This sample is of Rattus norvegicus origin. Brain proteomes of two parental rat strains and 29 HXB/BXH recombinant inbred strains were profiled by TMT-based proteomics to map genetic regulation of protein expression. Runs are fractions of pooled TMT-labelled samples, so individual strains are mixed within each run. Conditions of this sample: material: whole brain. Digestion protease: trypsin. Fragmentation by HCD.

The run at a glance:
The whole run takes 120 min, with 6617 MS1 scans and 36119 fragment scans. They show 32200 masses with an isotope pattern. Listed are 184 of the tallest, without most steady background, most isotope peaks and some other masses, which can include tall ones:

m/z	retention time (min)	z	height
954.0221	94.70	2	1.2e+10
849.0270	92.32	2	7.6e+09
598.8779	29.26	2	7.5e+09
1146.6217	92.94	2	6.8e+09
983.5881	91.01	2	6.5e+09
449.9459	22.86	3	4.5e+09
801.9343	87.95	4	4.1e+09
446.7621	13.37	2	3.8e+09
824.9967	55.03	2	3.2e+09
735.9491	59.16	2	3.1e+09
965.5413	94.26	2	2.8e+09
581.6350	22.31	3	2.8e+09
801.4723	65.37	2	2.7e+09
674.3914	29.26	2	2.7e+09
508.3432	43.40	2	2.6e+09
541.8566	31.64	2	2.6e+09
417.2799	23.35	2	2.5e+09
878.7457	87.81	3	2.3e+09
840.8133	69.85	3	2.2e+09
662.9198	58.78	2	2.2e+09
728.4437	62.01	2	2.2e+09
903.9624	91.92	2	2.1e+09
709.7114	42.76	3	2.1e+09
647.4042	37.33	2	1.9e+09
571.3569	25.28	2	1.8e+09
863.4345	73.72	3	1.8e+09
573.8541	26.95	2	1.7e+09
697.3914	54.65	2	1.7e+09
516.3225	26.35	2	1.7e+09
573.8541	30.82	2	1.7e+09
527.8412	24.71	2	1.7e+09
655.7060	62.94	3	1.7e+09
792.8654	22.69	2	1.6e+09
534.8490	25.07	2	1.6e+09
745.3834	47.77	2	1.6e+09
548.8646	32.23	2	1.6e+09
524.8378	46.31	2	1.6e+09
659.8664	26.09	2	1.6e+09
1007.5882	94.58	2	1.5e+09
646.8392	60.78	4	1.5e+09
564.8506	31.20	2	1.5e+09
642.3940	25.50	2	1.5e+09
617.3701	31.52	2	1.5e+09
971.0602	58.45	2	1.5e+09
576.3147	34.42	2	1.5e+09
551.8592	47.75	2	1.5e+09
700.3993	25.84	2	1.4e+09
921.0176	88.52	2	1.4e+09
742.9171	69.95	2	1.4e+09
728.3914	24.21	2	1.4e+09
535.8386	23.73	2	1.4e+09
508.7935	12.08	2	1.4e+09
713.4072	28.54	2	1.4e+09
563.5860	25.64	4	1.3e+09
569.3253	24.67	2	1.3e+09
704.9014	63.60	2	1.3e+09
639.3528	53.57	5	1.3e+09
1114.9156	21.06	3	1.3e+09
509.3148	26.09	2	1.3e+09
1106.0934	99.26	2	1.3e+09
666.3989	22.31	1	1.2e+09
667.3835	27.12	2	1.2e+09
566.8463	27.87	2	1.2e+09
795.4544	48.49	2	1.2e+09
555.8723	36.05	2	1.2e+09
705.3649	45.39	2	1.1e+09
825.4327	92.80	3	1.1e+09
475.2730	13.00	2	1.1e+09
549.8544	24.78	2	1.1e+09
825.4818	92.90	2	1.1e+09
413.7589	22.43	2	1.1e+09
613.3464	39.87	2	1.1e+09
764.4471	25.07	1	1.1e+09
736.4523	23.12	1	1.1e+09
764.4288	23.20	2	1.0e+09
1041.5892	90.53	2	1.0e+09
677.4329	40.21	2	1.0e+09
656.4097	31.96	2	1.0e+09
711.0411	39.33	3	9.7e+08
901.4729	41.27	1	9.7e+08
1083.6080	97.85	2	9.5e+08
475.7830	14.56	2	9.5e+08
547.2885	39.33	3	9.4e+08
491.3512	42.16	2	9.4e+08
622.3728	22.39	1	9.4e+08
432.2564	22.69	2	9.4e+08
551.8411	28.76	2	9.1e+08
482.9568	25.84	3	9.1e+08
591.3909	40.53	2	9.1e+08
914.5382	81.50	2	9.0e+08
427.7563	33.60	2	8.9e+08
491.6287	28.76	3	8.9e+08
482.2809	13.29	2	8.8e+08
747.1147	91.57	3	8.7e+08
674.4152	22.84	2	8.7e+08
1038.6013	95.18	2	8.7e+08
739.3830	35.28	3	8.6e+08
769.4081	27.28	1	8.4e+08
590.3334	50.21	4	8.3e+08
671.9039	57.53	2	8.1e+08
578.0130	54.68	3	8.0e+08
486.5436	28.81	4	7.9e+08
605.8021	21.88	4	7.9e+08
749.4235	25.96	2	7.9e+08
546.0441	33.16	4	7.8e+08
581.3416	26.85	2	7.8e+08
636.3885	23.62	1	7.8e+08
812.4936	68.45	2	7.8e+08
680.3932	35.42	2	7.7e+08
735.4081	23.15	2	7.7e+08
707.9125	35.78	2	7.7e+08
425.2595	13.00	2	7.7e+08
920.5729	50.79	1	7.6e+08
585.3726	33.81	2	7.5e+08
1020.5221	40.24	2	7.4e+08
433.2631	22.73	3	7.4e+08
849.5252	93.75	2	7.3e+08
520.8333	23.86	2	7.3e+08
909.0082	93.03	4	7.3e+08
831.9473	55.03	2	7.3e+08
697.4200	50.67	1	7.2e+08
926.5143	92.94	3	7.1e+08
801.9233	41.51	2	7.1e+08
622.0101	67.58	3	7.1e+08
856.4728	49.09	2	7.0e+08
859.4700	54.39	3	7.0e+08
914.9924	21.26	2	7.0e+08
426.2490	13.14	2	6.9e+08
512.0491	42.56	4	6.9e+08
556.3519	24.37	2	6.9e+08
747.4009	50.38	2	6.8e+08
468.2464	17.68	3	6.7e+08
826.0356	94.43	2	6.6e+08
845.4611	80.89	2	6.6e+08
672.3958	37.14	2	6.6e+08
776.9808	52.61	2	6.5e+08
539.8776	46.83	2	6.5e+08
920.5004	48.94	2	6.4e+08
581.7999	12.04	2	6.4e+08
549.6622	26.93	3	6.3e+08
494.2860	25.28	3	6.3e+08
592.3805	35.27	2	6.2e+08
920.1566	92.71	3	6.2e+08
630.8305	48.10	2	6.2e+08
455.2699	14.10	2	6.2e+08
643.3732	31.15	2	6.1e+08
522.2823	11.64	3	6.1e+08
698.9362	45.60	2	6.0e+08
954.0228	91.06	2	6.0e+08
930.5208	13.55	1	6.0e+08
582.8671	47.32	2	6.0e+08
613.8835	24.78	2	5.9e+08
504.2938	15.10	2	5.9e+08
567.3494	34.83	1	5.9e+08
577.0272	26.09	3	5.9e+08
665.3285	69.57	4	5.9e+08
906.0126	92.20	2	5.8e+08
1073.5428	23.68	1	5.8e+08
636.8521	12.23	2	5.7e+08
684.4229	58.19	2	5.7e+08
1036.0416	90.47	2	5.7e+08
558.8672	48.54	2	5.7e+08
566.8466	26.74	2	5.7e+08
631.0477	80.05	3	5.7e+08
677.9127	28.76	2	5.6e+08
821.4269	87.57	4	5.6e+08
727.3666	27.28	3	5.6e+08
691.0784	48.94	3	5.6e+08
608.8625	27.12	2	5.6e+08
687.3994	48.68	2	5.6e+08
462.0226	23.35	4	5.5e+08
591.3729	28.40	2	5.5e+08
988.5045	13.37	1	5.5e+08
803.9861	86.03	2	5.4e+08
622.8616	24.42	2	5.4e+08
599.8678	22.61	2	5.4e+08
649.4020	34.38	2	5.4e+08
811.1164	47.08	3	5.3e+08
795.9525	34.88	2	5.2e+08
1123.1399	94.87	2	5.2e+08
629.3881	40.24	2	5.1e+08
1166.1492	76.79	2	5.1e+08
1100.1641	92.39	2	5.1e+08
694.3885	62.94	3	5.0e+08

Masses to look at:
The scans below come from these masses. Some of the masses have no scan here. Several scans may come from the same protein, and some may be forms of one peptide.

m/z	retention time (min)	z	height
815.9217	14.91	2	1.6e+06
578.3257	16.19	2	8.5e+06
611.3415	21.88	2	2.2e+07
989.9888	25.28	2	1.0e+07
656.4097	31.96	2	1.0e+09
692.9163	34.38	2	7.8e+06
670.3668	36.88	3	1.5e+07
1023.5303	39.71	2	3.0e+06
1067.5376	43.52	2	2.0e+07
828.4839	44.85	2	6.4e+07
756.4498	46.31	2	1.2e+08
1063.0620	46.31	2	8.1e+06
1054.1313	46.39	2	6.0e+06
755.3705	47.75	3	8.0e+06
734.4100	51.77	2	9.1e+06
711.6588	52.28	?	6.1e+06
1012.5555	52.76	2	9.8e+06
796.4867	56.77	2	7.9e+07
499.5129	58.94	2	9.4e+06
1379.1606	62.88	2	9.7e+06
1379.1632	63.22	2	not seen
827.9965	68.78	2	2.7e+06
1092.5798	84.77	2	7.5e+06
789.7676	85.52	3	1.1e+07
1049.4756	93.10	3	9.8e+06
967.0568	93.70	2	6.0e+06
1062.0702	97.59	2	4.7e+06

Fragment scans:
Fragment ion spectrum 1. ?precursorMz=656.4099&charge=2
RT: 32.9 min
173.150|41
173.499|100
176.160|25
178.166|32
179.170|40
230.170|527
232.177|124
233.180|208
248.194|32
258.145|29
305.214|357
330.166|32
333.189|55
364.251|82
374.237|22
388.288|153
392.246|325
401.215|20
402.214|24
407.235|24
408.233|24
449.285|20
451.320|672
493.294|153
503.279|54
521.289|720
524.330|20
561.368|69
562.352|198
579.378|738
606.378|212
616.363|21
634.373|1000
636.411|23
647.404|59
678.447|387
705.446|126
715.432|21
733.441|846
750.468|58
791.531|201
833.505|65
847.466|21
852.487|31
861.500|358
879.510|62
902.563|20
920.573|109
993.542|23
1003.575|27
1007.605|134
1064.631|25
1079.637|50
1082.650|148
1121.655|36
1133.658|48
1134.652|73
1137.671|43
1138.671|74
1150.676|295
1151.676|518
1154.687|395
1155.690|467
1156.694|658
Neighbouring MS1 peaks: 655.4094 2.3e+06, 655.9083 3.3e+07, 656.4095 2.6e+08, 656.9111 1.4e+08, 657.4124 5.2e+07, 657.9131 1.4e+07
Interpretation: (tmtpro)-SELVAGK(tmtpro) (0.90)
From: REST corepressor 2 (Rcor2, A0A8L2UQT1)
What each peak is:
mz,ion
634.373,b3
733.441,b4
579.378,y3
521.289,b2
451.320,y1
678.447,y4
861.500,b6
305.214,cleaved tag
392.246,b1
606.378,a3
791.531,y5
562.352,y3-NH3
493.294,a2
705.446,a4
920.573,y6
364.251,a1
561.368,y3-H2O
833.505,a6
647.404,parent-H2O++
503.279,b2-H2O
715.432,b4-H2O
616.363,b3-H2O
902.563,y6-H2O

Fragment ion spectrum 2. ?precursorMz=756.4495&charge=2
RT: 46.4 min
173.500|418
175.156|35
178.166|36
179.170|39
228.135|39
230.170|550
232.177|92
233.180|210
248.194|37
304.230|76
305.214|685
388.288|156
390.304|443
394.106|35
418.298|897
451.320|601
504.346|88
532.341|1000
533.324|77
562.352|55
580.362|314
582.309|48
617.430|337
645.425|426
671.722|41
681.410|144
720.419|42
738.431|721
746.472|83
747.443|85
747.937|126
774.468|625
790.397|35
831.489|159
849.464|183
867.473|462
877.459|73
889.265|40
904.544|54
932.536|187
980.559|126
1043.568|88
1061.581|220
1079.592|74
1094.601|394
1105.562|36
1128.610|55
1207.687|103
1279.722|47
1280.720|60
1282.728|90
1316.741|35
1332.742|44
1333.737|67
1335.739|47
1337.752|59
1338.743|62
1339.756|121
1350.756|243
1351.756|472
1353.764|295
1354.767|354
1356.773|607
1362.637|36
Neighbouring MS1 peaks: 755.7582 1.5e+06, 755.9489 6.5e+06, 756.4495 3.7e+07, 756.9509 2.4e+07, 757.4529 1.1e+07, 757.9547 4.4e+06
Interpretation: (tmtpro)-LNIEGTEK(tmtpro) (0.99)
From: ADAM metallopeptidase domain 22 (Adam22, A0A8I5Y6E8)
What each peak is:
mz,ion
532.341,b2
418.298,b1
738.431,y4
305.214,cleaved tag
774.468,b4
451.320,y1
867.473,y5
390.304,a1
645.425,b3
1094.601,y7
617.430,a3
580.362,y2
1061.581,b7
932.536,b6
849.464,y5-H2O
831.489,b5
681.410,y3
747.937,parent-NH3++
980.559,y6
1043.568,b7-H2O
504.346,a2
747.443,parent-H2O++
746.472,a4
562.352,y2-H2O
904.544,a6
720.419,y4-H2O
228.135,NI internal

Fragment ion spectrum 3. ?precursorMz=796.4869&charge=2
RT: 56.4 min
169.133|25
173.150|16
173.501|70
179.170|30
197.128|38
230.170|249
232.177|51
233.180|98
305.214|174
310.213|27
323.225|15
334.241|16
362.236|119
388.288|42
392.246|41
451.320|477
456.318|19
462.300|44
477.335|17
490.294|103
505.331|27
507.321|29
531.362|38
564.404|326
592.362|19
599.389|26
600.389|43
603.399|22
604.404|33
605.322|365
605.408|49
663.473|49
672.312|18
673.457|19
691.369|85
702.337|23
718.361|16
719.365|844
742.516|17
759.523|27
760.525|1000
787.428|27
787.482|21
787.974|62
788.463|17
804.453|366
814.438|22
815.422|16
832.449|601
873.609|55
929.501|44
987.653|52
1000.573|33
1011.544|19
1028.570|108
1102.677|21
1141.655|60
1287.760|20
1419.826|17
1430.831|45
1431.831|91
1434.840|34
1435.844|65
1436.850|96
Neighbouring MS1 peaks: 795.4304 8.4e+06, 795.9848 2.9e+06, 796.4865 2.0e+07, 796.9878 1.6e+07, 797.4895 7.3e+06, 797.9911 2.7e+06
Interpretation: (tmtpro)-GGRQEPVLK(tmtpro) (0.60)
From: Metallophosphoesterase 1 (Mppe1, B1WC86), if the peptide is right
What each peak is:
mz,ion
760.525,y4
451.320,y1
564.404,y2
305.214,cleaved tag
362.236,b1
787.974,parent-NH3++
1141.655,b8
663.473,y3
197.128,PV internal
310.213,PVL internal
169.133,PV-CO internal
787.482,parent-H2O++
742.516,y4-H2O
334.241,a1

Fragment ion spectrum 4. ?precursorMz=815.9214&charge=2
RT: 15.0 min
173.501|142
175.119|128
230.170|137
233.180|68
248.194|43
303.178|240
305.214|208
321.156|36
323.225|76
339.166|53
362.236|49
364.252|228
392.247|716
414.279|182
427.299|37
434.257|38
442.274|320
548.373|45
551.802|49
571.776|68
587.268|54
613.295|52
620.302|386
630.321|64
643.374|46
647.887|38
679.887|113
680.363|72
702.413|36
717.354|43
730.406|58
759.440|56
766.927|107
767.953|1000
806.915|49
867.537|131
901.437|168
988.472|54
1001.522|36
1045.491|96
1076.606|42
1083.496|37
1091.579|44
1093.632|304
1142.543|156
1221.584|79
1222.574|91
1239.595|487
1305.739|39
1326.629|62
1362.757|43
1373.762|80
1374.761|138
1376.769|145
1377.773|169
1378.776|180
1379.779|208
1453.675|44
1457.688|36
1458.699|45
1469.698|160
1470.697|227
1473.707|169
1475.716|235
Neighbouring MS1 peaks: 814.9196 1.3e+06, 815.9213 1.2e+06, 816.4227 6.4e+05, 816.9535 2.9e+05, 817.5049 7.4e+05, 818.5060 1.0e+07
Interpretation: (tmtpro)-SPPGSPSSPTEQR (0.99)
From: Protein phosphatase 1 regulatory subunit 37 (Ppp1r37, B2RYF1)
What each peak is:
mz,ion
392.247,b1
1239.595,y12
620.302,y12++
303.178,y2
364.252,a1
305.214,cleaved tag
901.437,y8
1142.543,y11
175.119,y1
1045.491,y10
1222.574,y12-NH3
1221.584,y12-H2O
571.776,y11++
630.321,y5
730.406,b5
988.472,y9
339.166,PPGS internal
613.295,y5-NH3
806.915,parent-H2O++
643.374,b4
717.354,y6
1001.522,b8
702.413,a5

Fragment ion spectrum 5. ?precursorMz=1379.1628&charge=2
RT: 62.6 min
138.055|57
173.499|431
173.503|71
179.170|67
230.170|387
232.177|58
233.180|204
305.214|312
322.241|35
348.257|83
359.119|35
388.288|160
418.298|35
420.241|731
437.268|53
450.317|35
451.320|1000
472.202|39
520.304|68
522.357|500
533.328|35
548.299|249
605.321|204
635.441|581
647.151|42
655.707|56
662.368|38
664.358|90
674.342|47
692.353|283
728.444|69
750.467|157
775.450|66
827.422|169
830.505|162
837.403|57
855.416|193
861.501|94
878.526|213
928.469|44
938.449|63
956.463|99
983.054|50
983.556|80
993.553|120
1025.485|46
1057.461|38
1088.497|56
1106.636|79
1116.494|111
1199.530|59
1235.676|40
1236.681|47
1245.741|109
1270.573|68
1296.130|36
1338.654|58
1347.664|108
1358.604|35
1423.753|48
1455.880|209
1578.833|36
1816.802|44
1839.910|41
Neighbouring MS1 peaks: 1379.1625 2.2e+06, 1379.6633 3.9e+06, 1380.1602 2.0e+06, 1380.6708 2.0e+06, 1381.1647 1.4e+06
Interpretation: (tmtpro)-DQGSYTC(cam)M(ox)ASTELDQDLAK(tmtpro) (0.99)
From: Neurofascin (Nfasc, P97685)
What each peak is:
mz,ion
451.320,y1
420.241,b1
635.441,y3
522.357,y2
305.214,cleaved tag
692.353,b4
548.299,b2
878.526,y5
605.321,b3
855.416,b5
827.422,a5
750.467,y4
993.553,y6
1116.494,b7
956.463,b6
861.501,y5-NH3
664.358,a4
1106.636,y7
1270.573,b9-CH4SO
520.304,a2
938.449,b6-H2O
1199.530,b8-CH4SO
837.403,b5-H2O
1088.497,a7
1423.753,y10
674.342,b4-H2O
1236.681,y8 isotope
928.469,a6
1235.676,y8
472.202,LDQD internal
359.119,DQD internal

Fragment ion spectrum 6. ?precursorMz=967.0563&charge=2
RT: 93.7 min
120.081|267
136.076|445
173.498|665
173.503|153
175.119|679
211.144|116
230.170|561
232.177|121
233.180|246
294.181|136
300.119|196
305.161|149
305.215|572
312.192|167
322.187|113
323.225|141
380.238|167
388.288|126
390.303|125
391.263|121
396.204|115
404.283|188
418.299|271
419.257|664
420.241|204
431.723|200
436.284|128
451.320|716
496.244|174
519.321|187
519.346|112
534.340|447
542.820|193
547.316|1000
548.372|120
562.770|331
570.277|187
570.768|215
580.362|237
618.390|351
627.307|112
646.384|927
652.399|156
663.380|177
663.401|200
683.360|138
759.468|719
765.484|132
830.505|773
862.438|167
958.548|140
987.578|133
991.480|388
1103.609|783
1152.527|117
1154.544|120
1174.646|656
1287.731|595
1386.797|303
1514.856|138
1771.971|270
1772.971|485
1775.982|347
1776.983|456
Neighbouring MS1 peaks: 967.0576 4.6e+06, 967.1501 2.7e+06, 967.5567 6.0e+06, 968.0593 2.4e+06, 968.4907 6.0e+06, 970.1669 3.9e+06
Interpretation: (tmtpro)-NQVIAPLTEELVFR (0.99)
From: CAAX prenyl protease 2 (Rce1, B0BMW8)
What each peak is:
mz,ion
547.316,b2
646.384,b3
1103.609,y9
830.505,b5
759.468,b4
175.119,y1
419.257,b1
1174.646,y10
1287.731,y11
305.215,cleaved tag
534.340,y4
618.390,a3
1386.797,y12
120.081,F immonium
519.321,a2
570.277,PLTEE internal
663.380,y5
312.192,PLT internal
305.161,y2-NH3
958.548,parent-NH3++
683.360,PLTEEL internal
1514.856,y13
294.181,PLT-H2O internal
391.263,a1
211.144,PL internal
322.187,y2

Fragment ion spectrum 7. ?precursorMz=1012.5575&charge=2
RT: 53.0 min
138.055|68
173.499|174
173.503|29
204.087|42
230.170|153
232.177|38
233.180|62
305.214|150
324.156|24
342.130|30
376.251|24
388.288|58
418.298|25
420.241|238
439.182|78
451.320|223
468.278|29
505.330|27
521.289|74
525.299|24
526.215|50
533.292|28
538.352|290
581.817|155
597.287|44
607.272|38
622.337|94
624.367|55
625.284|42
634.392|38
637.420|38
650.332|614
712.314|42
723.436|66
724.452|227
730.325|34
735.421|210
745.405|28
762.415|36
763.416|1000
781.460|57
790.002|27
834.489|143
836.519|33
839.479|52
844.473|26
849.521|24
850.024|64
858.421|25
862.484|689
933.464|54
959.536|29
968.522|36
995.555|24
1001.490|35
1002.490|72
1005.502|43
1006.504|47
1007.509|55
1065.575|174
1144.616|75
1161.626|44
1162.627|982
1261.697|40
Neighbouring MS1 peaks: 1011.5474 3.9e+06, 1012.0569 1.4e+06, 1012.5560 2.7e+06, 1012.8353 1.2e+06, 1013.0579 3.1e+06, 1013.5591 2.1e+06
Interpretation: (tmtpro)-DTELVPPEDSVSK(tmtpro) (0.99)
From: Ankyrin repeat and IBR domain-containing protein 1 (Ankib1, D4A731)
What each peak is:
mz,ion
763.416,b4
1162.627,y8
862.484,b5
650.332,b3
538.352,y2
420.241,b1
724.452,y4
451.320,y1
735.421,a4
1065.575,y7
581.817,y8++
305.214,cleaved tag
834.489,a5
622.337,a3
439.182,PPED internal
1144.616,y8-H2O
521.289,b2
839.479,y5
526.215,PPEDS internal
625.284,PPEDSV internal
1261.697,y9
637.420,y3
968.522,y6
342.130,PED internal
959.536,b6
745.405,b4-H2O
533.292,y7++
844.473,b5-H2O
324.156,PPE internal

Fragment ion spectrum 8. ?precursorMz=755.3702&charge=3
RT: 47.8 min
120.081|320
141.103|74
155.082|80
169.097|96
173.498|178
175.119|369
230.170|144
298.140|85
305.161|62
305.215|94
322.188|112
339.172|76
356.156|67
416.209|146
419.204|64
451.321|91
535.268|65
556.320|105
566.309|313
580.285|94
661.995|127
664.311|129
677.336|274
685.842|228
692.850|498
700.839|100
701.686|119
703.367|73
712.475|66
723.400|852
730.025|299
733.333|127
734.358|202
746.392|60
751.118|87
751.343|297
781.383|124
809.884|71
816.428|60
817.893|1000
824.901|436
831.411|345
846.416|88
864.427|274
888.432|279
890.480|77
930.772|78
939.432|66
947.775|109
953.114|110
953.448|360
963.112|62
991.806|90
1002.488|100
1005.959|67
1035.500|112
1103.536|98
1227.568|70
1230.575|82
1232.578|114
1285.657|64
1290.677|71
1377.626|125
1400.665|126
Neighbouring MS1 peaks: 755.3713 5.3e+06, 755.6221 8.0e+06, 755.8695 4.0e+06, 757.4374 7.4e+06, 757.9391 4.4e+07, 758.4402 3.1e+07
Interpretation: (tmtpro)-DDESLPAETGQNHPFFR (0.99)
From: E3 ubiquitin-protein ligase UBR5 (Ubr5, Q62671)
What each peak is:
mz,ion
175.119,y1
120.081,F immonium
566.309,y4
751.343,b4
864.427,b5
664.311,b3
733.333,b4-H2O
1400.665,y12
1232.578,y10
322.188,y2
1002.488,y8
700.839,y12++
1103.536,y9
305.215,cleaved tag
846.416,b5-H2O
298.140,PAE internal
703.367,y5
535.268,b2
305.161,y2-NH3

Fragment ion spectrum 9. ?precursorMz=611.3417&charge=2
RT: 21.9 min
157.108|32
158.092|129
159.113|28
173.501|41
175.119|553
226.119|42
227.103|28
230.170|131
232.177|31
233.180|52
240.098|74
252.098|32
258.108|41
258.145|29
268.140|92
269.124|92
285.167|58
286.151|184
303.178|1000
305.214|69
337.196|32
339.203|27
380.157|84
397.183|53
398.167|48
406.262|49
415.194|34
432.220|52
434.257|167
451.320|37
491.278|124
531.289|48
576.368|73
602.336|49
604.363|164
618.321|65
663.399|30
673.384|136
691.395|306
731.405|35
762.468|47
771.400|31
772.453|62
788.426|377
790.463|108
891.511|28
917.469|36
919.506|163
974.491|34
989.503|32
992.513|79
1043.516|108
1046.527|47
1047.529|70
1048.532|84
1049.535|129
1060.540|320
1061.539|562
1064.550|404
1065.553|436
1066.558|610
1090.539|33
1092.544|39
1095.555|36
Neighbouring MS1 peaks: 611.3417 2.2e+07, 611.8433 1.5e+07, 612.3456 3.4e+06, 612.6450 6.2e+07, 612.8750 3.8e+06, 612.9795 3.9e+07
Interpretation: (tmtpro)-EGLSVEQR (0.99)
From: Alpha-ketoglutarate-dependent dioxygenase FTO (Fto, Q2A121)
What each peak is:
mz,ion
303.178,y2
175.119,y1
788.426,y7
691.395,b4
286.151,y2-NH3
434.257,b1
604.363,b3
919.506,b6
673.384,b4-H2O
158.092,y1-NH3
491.278,b2
790.463,b5
240.098,EQ-H2O internal
576.368,a3
305.214,cleaved tag
618.321,y5
772.453,b5-H2O
285.167,y2-H2O
432.220,y3
406.262,a1
602.336,parent-H2O++
531.289,y4
762.468,a5
258.108,EQ internal
731.405,y6
415.194,y3-NH3
157.108,y1-H2O
771.400,y7-NH3
663.399,a4
258.145,GLS internal
891.511,a6

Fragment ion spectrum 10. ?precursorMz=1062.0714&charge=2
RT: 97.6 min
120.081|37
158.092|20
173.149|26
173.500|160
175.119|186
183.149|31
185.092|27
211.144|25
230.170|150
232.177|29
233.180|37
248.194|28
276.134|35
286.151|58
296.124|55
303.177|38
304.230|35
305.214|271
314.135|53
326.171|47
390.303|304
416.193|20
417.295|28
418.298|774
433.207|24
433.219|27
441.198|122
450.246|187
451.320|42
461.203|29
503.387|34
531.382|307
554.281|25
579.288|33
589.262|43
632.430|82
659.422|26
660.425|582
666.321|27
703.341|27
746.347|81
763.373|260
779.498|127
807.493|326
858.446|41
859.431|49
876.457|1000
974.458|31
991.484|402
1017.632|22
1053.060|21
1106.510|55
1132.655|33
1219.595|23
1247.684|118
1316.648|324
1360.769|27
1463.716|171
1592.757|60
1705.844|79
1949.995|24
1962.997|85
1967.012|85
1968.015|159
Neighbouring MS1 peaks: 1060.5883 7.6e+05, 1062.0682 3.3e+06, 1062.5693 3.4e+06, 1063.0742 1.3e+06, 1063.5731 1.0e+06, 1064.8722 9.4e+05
Interpretation: (tmtpro)-LLEFPLDDLPSEFQR (0.99)
From: ADAM metallopeptidase domain 22 (Adam22, A0A8I5Y6E8)
What each peak is:
mz,ion
876.457,y7
418.298,b1
660.425,b3
991.484,y8
807.493,b4
1316.648,y11
531.382,b2
390.303,a1
305.214,cleaved tag
763.373,y6
450.246,y3
175.119,y1
1463.716,y12
779.498,a4
441.198,PLDD internal
1247.684,b8
632.430,a3
746.347,y6-NH3
1705.844,y14
1592.757,y13
286.151,y2-NH3
296.124,PSE-H2O internal
1106.510,y9
314.135,PSE internal
859.431,y7-NH3
326.171,PLD internal
589.262,PSEFQ internal
858.446,y7-H2O
303.177,y2
120.081,F immonium
276.134,FQ internal
503.387,a2
1132.655,b7
579.288,y4
183.149,PL-CO internal
974.458,y8-NH3
461.203,PSEF internal
433.219,y3-NH3
666.321,y5
1360.769,b9
185.092,PS internal
211.144,PL internal
554.281,PLDDL internal
1219.595,y10
1017.632,b6
1053.060,parent-H2O++
158.092,y1-NH3

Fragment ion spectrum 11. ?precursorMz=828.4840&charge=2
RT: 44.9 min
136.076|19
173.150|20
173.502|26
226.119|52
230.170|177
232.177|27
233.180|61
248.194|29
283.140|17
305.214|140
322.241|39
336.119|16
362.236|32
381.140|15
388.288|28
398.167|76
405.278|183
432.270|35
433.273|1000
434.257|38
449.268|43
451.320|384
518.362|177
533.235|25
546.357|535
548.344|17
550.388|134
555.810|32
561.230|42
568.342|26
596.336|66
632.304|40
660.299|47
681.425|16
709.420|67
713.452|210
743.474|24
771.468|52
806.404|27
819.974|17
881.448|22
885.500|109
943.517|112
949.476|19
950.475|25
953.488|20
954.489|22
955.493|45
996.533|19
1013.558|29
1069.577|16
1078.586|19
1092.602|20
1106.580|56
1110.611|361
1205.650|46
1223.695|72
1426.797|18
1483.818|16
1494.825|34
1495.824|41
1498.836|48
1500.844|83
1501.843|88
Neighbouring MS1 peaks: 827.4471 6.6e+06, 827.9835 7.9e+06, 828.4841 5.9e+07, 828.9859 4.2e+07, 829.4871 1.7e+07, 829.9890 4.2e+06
Interpretation: (tmtpro)-QLPQGDYVK(tmtpro) (0.99)
From: ADAM metallopeptidase domain 22 (Adam22, A0A8I5Y6E8)
What each peak is:
mz,ion
433.273,b1
546.357,b2
451.320,y1
1110.611,y7
713.452,y3
405.278,a1
518.362,a2
305.214,cleaved tag
550.388,y2
943.517,b6
885.500,y5
398.167,PQGD internal
1223.695,y8
1106.580,b7
226.119,PQ internal
771.468,b4
660.299,PQGDYV internal
1205.650,b8
561.230,PQGDY internal
555.810,y7++
1013.558,y6
743.474,a4
1092.602,y7-H2O
136.076,Y immonium
996.533,y6-NH3
1078.586,a7
819.974,parent-NH3++
283.140,PQG internal
336.119,GDY internal

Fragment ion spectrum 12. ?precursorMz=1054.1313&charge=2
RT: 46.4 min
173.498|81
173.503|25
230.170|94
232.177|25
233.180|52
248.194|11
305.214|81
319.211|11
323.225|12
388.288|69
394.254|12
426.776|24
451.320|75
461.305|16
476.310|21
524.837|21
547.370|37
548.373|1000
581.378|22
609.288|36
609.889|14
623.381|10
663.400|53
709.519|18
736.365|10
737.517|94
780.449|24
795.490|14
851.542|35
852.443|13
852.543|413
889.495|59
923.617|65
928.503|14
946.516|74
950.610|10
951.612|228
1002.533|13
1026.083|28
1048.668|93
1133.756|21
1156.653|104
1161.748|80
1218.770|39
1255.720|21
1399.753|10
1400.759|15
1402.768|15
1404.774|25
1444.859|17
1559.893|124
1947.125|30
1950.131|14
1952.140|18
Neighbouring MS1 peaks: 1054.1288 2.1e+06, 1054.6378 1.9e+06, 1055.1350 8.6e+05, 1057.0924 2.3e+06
Interpretation: (tmtpro)-K(tmtpro)DVPLGPEDPK(tmtpro) (0.99)
From: Neurofascin (Nfasc, P97685)
What each peak is:
mz,ion
548.373,y2
852.543,b2
951.612,b3
1559.893,b9
1156.653,y8
737.517,b1
1048.668,b4
305.214,cleaved tag
1161.748,b5
451.320,y1
946.516,y6
923.617,a3
889.495,y5
663.400,y3
1218.770,b6
609.288,PLGPED internal
780.449,b9++
581.378,b5++
1133.756,a5
1255.720,y9
709.519,a1
1444.859,b8
609.889,b6++
928.503,y6-H2O

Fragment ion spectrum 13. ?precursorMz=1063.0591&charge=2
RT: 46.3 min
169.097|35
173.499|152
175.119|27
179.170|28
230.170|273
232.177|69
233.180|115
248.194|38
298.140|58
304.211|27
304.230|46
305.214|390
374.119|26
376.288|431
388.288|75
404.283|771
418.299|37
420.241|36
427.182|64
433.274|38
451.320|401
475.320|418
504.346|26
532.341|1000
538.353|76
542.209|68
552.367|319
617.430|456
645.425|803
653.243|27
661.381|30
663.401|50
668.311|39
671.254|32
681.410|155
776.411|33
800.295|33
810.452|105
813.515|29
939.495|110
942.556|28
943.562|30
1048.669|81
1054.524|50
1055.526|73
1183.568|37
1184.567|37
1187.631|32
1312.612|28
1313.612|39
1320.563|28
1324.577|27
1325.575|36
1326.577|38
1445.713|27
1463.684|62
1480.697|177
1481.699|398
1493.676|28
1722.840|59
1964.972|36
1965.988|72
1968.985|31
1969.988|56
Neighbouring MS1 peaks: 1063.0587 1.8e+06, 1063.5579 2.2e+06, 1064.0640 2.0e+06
Interpretation: (tmtpro)-VAGIPAEEDEEETK(tmtpro) (0.99)
From: Coilin (Coil, A0ABK0LLE4)
What each peak is:
mz,ion
532.341,b3
645.425,b4
404.283,b1
617.430,a4
376.288,a1
475.320,b2
451.320,y1
305.214,cleaved tag
552.367,y2
1480.697,y10
681.410,y3
939.495,y5
810.452,y4
542.209,PAEED internal
427.182,PAEE internal
298.140,PAE internal
1054.524,y6
663.401,y3-H2O
1313.612,y8 isotope
1184.567,y7 isotope
1183.568,y7
169.097,PA internal
671.254,PAEEDE internal
943.562,b7 isotope
813.515,b6
1312.612,y8
942.556,b7
504.346,a3
374.119,EED internal

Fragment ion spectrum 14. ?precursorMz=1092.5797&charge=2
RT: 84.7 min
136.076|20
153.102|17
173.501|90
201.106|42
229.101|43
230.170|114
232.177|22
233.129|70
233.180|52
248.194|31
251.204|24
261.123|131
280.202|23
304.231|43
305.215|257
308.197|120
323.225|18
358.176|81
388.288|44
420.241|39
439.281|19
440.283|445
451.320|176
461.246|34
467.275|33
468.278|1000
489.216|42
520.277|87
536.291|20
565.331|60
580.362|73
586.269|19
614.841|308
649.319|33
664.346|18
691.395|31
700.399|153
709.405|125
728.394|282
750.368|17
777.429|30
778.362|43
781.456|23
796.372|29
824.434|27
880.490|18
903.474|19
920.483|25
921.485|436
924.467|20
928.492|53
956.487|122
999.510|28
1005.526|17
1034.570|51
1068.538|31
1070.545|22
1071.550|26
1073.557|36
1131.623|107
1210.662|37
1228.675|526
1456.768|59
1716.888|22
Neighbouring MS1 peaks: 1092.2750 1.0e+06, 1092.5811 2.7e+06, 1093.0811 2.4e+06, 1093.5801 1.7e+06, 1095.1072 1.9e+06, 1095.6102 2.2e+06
Interpretation: (tmtpro)-YPYPMPPLPDEEK(tmtpro) (0.99)
From: ADAM metallopeptidase domain 22 (Adam22, A0A8I5Y6E8)
What each peak is:
mz,ion
468.278,b1
1228.675,y8
440.283,a1
921.485,y5
614.841,y8++
728.394,b3
305.215,cleaved tag
451.320,y1
700.399,a3
261.123,PY internal
709.405,y3
956.487,b5
308.197,PPL internal
1131.623,y7
520.277,PPLPD internal
358.176,PYP internal
580.362,y2
233.129,PY-CO internal
565.331,b2
1456.768,y10
928.492,a5
1034.570,y6
229.101,PM internal
489.216,PYPM internal
201.106,PM-CO internal
1210.662,y8-H2O
649.319,PPLPDE internal
691.395,y3-H2O
824.434,y4
1716.888,y12
536.291,PMPPL internal
136.076,Y immonium
586.269,PYPMP internal
903.474,y5-H2O

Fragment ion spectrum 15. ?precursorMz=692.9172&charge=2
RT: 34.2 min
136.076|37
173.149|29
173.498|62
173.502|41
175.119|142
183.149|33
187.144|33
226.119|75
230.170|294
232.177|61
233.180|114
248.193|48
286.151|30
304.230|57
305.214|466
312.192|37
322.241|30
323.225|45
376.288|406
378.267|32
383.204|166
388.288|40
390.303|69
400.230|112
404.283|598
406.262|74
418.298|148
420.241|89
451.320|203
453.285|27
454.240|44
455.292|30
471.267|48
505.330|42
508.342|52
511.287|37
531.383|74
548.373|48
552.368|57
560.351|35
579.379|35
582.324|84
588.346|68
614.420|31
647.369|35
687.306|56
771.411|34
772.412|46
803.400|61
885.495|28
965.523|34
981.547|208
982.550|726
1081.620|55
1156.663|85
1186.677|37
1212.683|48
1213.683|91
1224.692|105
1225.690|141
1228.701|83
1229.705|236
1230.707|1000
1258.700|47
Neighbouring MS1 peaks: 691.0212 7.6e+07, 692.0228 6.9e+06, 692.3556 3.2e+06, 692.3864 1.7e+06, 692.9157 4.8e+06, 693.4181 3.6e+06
Interpretation: (tmtpro)-VPLTAQAPQR (0.99)
From: Protein phosphatase 1F (Ppm1f, Q9WVR7)
What each peak is:
mz,ion
404.283,b1
305.214,cleaved tag
376.288,a1
981.547,y9
383.204,y3-NH3
175.119,y1
400.230,y3
582.324,PLTAQA internal
471.267,y4
454.240,y4-NH3
511.287,PLTAQ internal
312.192,PLT internal
771.411,y7
614.420,b3
286.151,y2-NH3

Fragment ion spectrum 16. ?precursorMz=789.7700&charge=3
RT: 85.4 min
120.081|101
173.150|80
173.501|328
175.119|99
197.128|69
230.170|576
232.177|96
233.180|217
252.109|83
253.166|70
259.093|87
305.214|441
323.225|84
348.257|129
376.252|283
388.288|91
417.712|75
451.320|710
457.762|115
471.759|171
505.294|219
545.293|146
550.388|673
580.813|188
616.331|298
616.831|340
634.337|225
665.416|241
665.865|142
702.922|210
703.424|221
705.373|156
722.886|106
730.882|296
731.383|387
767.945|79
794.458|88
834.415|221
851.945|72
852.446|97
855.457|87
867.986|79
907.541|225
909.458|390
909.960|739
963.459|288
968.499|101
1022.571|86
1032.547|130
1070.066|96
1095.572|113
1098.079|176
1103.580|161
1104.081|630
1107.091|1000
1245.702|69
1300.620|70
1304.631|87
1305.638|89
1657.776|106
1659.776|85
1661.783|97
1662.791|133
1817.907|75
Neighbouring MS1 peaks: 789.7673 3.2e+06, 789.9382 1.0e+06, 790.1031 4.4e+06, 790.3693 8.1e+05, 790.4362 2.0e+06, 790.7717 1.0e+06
Interpretation: (tmtpro)-AEEAEELRLDLEDVK(tmtpro) (0.99)
From: RCG56136, isoform CRA_a (Tmf1, A6IBF4)
What each peak is:
mz,ion
909.960,b13++ isotope
451.320,y1
550.388,y2
305.214,cleaved tag
909.458,b13++
731.383,b10++ isotope
616.831,b8++
616.331,b3-H2O
730.882,b10++
963.459,b6
376.252,b1
665.416,y3
634.337,b3
907.541,y5
703.424,y9++ isotope
834.415,b5
505.294,b2
702.922,y9++
705.373,b4
348.257,a1
852.446,b12++ isotope
794.458,y4
1022.571,y6
1817.907,b13
851.945,b12++

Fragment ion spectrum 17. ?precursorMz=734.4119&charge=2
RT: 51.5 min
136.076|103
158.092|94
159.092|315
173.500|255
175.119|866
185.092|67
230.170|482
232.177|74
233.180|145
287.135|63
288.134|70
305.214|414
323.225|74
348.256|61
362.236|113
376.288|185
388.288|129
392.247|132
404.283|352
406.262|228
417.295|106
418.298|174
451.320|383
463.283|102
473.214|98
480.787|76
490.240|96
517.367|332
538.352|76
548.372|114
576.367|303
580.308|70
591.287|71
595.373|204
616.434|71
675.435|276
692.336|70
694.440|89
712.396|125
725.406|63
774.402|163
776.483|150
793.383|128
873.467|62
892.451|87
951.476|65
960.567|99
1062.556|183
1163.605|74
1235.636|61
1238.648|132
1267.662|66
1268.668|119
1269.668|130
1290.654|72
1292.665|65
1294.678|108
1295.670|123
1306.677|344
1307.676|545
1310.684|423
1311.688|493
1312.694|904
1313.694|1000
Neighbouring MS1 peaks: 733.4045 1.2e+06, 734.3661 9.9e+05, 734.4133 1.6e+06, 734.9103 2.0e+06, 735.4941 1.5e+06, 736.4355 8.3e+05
Interpretation: (tmtpro)-TGLVTTTWER (0.99)
From: DCC-interacting protein 13-beta (Appl2, B4F779)
What each peak is:
mz,ion
175.119,y1
305.214,cleaved tag
159.092,W immonium
576.367,b3
675.435,b4
406.262,b1
1062.556,y9
776.483,b5
793.383,y6
548.372,a3
463.283,b2
960.567,b7-H2O
473.214,y3-NH3
490.240,y3
158.092,y1-NH3
892.451,y7
591.287,y4
692.336,y5
287.135,y2-NH3
725.406,parent-H2O++

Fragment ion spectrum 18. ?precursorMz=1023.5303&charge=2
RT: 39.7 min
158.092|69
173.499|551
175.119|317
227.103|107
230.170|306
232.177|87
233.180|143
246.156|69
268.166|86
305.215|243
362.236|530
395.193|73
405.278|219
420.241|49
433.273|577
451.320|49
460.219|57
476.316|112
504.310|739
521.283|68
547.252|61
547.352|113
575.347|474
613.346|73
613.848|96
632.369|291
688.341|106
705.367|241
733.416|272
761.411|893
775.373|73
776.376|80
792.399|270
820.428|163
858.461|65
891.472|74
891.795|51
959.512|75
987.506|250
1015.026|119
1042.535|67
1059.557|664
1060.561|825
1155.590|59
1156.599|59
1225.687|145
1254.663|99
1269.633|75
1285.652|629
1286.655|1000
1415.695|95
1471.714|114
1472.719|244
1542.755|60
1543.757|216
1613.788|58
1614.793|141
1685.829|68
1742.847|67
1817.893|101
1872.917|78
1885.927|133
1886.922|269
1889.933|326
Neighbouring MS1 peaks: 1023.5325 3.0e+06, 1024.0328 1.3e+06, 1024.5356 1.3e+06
Interpretation: (tmtpro)-GAAAGEPEPAVSPSFQAR (0.99)
From: Multiple C2 and transmembrane domain-containing protein 1 (Mctp1, D4ABL6)
What each peak is:
mz,ion
761.411,b6
1060.561,y10 isotope
504.310,b3
1059.557,y10
1285.652,y12
433.273,b2
362.236,b1
575.347,b4
175.119,y1
632.369,b5
733.416,a6
792.399,y7
987.506,b8
305.215,cleaved tag
705.367,y6
405.278,a2
1015.026,parent-NH3++
1471.714,y14
547.352,a4
476.316,a3
227.103,EP internal
688.341,y6-NH3
1254.663,b11
268.166,PAV internal
959.512,a8
891.472,y8
775.373,y7-NH3
395.193,PEPA internal
246.156,y2
158.092,y1-NH3
521.283,y4
1042.535,y10-NH3
858.461,b7
1542.755,y15
1156.599,b10 isotope
1155.590,b10
1613.788,y16
460.219,PSFQ internal

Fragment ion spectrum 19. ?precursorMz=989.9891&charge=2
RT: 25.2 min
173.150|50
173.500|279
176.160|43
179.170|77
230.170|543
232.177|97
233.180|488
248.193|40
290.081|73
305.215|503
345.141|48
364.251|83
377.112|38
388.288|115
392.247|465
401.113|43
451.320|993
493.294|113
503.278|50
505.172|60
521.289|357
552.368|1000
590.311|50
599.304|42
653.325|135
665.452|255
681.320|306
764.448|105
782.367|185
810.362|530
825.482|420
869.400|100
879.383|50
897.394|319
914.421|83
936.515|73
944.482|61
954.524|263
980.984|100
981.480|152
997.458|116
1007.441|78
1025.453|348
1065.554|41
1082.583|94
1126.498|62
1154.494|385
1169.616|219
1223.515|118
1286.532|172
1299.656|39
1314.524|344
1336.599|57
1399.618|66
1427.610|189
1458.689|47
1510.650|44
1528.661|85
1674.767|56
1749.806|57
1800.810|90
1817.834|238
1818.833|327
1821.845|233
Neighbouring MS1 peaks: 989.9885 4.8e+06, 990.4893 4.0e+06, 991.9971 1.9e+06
Interpretation: (tmtpro)-SEC(cam)ESQEC(cam)ITK(tmtpro) (0.99)
From: LanC like glutathione S-transferase 2 (Lancl2, A0ABK0LJ32)
What each peak is:
mz,ion
552.368,y2
451.320,y1
810.362,b4
305.215,cleaved tag
392.247,b1
825.482,y4
1154.494,b7
521.289,b2
1025.453,b6
1314.524,b8
897.394,b5
681.320,b3
954.524,y5
665.452,y3
1169.616,y7
1427.610,b9
782.367,a4
1286.532,a8
981.480,parent-NH3++
653.325,a3
997.458,a6
493.294,a2
980.984,parent-H2O++
869.400,a5
1082.583,y6
1528.661,b10
364.251,a1
1007.441,b6-H2O
290.081,EC(cam) internal
936.515,y5-H2O
1399.618,a9
1126.498,a7
505.172,C(cam)ESQ internal
503.278,b2-H2O
879.383,b5-H2O
345.141,ESQ internal
1458.689,y9
1510.650,b10-H2O
1065.554,y6-NH3
377.112,C(cam)ES internal

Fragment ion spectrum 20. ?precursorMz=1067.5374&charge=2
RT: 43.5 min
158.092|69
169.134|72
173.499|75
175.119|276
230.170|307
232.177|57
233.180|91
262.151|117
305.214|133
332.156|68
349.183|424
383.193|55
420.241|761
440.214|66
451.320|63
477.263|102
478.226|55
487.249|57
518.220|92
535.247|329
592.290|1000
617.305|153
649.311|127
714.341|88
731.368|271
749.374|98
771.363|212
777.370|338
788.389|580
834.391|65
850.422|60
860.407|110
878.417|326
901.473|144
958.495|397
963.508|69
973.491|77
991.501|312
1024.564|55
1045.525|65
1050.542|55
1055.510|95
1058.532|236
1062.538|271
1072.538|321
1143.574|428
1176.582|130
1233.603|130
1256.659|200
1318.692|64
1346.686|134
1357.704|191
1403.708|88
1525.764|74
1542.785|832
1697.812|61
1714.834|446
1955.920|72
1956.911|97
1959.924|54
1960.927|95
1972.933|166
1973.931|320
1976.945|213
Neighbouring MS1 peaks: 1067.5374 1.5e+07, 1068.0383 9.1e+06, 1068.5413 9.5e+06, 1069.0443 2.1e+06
Interpretation: (tmtpro)-DGDGQTLANGLGPVGESSR (0.99)
From: Liprin-alpha-3 (Ppfia3, Q91Z79)
What each peak is:
mz,ion
592.290,b3
1542.785,y16
420.241,b1
788.389,y8
1714.834,y18
1143.574,y12
349.183,y3
958.495,y10
777.370,b5
535.247,y5
878.417,b6
1072.538,y11
991.501,b7
175.119,y1
1062.538,b8
731.368,y7
1058.532,parent-H2O++
771.363,y8-NH3
1256.659,y13
1357.704,y14
901.473,y9
1346.686,b11
305.214,cleaved tag
1176.582,b9
1233.603,b10
649.311,b4
262.151,y2
860.407,b6-H2O
477.263,b2
749.374,a5
1055.510,y11-NH3
518.220,y5-NH3
714.341,y7-NH3
1403.708,b12
973.491,b7-H2O
1525.764,y16-NH3
158.092,y1-NH3
963.508,a7
332.156,y3-NH3
1318.692,a11
1697.812,y18-NH3
850.422,a6
478.226,y4
383.193,PVGE internal

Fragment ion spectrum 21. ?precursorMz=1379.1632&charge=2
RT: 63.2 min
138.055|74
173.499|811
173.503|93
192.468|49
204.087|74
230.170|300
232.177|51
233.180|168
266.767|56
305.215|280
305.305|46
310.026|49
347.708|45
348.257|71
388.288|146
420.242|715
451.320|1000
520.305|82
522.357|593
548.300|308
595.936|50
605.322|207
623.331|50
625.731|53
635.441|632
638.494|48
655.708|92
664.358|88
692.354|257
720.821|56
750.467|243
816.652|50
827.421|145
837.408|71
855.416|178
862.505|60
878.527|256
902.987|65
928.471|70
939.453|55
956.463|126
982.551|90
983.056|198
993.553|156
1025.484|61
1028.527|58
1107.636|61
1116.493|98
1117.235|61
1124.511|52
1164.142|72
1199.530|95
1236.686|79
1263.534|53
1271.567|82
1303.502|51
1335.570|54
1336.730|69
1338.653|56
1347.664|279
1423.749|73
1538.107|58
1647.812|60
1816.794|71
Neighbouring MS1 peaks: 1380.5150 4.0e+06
The same precursor as scan 5. Recurring here: that scan's b7, y1, y2, y3, y4, y5, y6 and y10.
Interpretation: (tmtpro)-DQGSYTC(cam)M(ox)ASTELDQDLAK(tmtpro) (0.99)
From: Neurofascin (Nfasc, P97685)
What each peak is:
mz,ion
451.320,y1
420.242,b1
635.441,y3
522.357,y2
548.300,b2
305.215,cleaved tag
692.354,b4
878.527,y5
750.467,y4
605.322,b3
855.416,b5
993.553,y6
827.421,a5
956.463,b6
1116.493,b7
1199.530,b8-CH4SO
664.358,a4
520.305,a2
1423.749,y10
837.408,b5-H2O
928.471,a6
1336.730,y9
1263.534,b8

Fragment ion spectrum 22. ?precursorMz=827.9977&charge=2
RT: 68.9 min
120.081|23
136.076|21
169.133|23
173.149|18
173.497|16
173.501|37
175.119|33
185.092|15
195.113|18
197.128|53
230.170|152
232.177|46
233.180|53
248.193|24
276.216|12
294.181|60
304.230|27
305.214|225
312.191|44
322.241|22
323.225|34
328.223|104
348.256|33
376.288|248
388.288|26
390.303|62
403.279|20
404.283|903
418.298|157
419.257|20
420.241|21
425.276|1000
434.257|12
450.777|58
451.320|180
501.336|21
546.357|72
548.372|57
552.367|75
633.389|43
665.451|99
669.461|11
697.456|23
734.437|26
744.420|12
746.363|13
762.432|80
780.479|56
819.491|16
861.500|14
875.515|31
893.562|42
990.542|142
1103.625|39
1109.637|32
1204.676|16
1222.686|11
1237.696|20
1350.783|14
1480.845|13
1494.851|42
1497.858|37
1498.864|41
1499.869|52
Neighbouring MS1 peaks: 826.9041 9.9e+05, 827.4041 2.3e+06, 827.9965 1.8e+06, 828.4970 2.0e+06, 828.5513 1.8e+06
Interpretation: (tmtpro)-LQSELDLTK(tmtpro) (0.99)
From: Family with sequence similarity 184, member A (Fam184a, A0A8I5ZS46)
What each peak is:
mz,ion
305.214,cleaved tag
451.320,y1
418.298,b1
990.542,b6
665.451,y3
762.432,b4
552.367,y2
546.357,b2
390.303,a1
780.479,y4
633.389,b3
893.562,y5
1103.625,b7
1109.637,y7
875.515,b5
734.437,a4
1237.696,y8
1204.676,b8
819.491,parent-NH3++
744.420,b4-H2O

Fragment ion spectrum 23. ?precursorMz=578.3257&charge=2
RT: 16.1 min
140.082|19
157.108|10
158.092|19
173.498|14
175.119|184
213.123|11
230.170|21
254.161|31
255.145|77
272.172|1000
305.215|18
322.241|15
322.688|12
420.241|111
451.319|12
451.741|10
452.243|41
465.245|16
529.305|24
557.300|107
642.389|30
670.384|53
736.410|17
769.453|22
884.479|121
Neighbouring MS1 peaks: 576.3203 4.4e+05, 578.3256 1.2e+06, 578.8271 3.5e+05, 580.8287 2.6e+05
Interpretation: (tmtpro)-DHIVDPR (0.99)
From: Neurofascin (Nfasc, P97685)
What each peak is:
mz,ion
272.172,y2
175.119,y1
884.479,b5
420.241,b1
557.300,b2
255.145,y2-NH3
670.384,b3
254.161,y2-H2O
642.389,a3
529.305,a2
769.453,b4
158.092,y1-NH3
305.215,cleaved tag
736.410,y6
465.245,HIVD internal
157.108,y1-H2O

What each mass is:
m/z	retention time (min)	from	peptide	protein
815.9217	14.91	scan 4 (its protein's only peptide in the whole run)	(tmtpro)-SPPGSPSSPTEQR	Ppp1r37 (rests on one peptide)
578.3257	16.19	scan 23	(tmtpro)-DHIVDPR	Nfasc
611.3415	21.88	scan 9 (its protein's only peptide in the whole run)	(tmtpro)-EGLSVEQR	Fto (rests on one peptide)
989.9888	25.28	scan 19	(tmtpro)-SEC(cam)ESQEC(cam)ITK(tmtpro)	Lancl2
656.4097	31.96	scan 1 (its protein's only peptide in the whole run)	(tmtpro)-SELVAGK(tmtpro)	Rcor2 (rests on one peptide)
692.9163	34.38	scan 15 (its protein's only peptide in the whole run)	(tmtpro)-VPLTAQAPQR	Ppm1f (rests on one peptide)
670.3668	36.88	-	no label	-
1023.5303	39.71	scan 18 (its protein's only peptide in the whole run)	(tmtpro)-GAAAGEPEPAVSPSFQAR	Mctp1 (rests on one peptide)
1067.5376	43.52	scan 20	(tmtpro)-DGDGQTLANGLGPVGESSR	Ppfia3
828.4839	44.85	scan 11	(tmtpro)-QLPQGDYVK(tmtpro)	Adam22
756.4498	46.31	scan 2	(tmtpro)-LNIEGTEK(tmtpro)	Adam22
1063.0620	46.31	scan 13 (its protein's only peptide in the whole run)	(tmtpro)-VAGIPAEEDEEETK(tmtpro)	Coil (rests on one peptide)
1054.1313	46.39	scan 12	(tmtpro)-K(tmtpro)DVPLGPEDPK(tmtpro)	Nfasc
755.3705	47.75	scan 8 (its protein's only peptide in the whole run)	(tmtpro)-DDESLPAETGQNHPFFR	Ubr5 (rests on one peptide)
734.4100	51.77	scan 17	(tmtpro)-TGLVTTTWER	Appl2
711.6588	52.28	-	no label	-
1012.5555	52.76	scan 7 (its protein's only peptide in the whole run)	(tmtpro)-DTELVPPEDSVSK(tmtpro)	Ankib1 (rests on one peptide)
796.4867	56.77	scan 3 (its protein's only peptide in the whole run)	(tmtpro)-GGRQEPVLK(tmtpro) (uncertain)	Mppe1, if the peptide is right (rests on one peptide)
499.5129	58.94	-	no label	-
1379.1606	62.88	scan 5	(tmtpro)-DQGSYTC(cam)M(ox)ASTELDQDLAK(tmtpro)	Nfasc
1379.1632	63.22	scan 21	(tmtpro)-DQGSYTC(cam)M(ox)ASTELDQDLAK(tmtpro)	Nfasc
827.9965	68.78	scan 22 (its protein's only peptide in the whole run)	(tmtpro)-LQSELDLTK(tmtpro)	Fam184a (rests on one peptide)
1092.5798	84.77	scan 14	(tmtpro)-YPYPMPPLPDEEK(tmtpro)	Adam22
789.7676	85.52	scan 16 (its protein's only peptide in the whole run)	(tmtpro)-AEEAEELRLDLEDVK(tmtpro)	Tmf1 (rests on one peptide)
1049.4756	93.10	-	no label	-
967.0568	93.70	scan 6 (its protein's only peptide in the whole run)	(tmtpro)-NQVIAPLTEELVFR	Rce1 (rests on one peptide)
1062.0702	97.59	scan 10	(tmtpro)-LLEFPLDDLPSEFQR	Adam22

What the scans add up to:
- Scans 2, 10, 11 and 14: 4 peptides of ADAM metallopeptidase domain 22 (Adam22, A0A8I5Y6E8). These scans cover residues 189-203, 570-577, 765-773 and 941-953 of its 967 residues.
- Scans 5, 12, 21 and 23: 3 peptides of Neurofascin (Nfasc, P97685). These scans cover residues 50-56, 586-604 and 1145-1155 of its 1240 residues.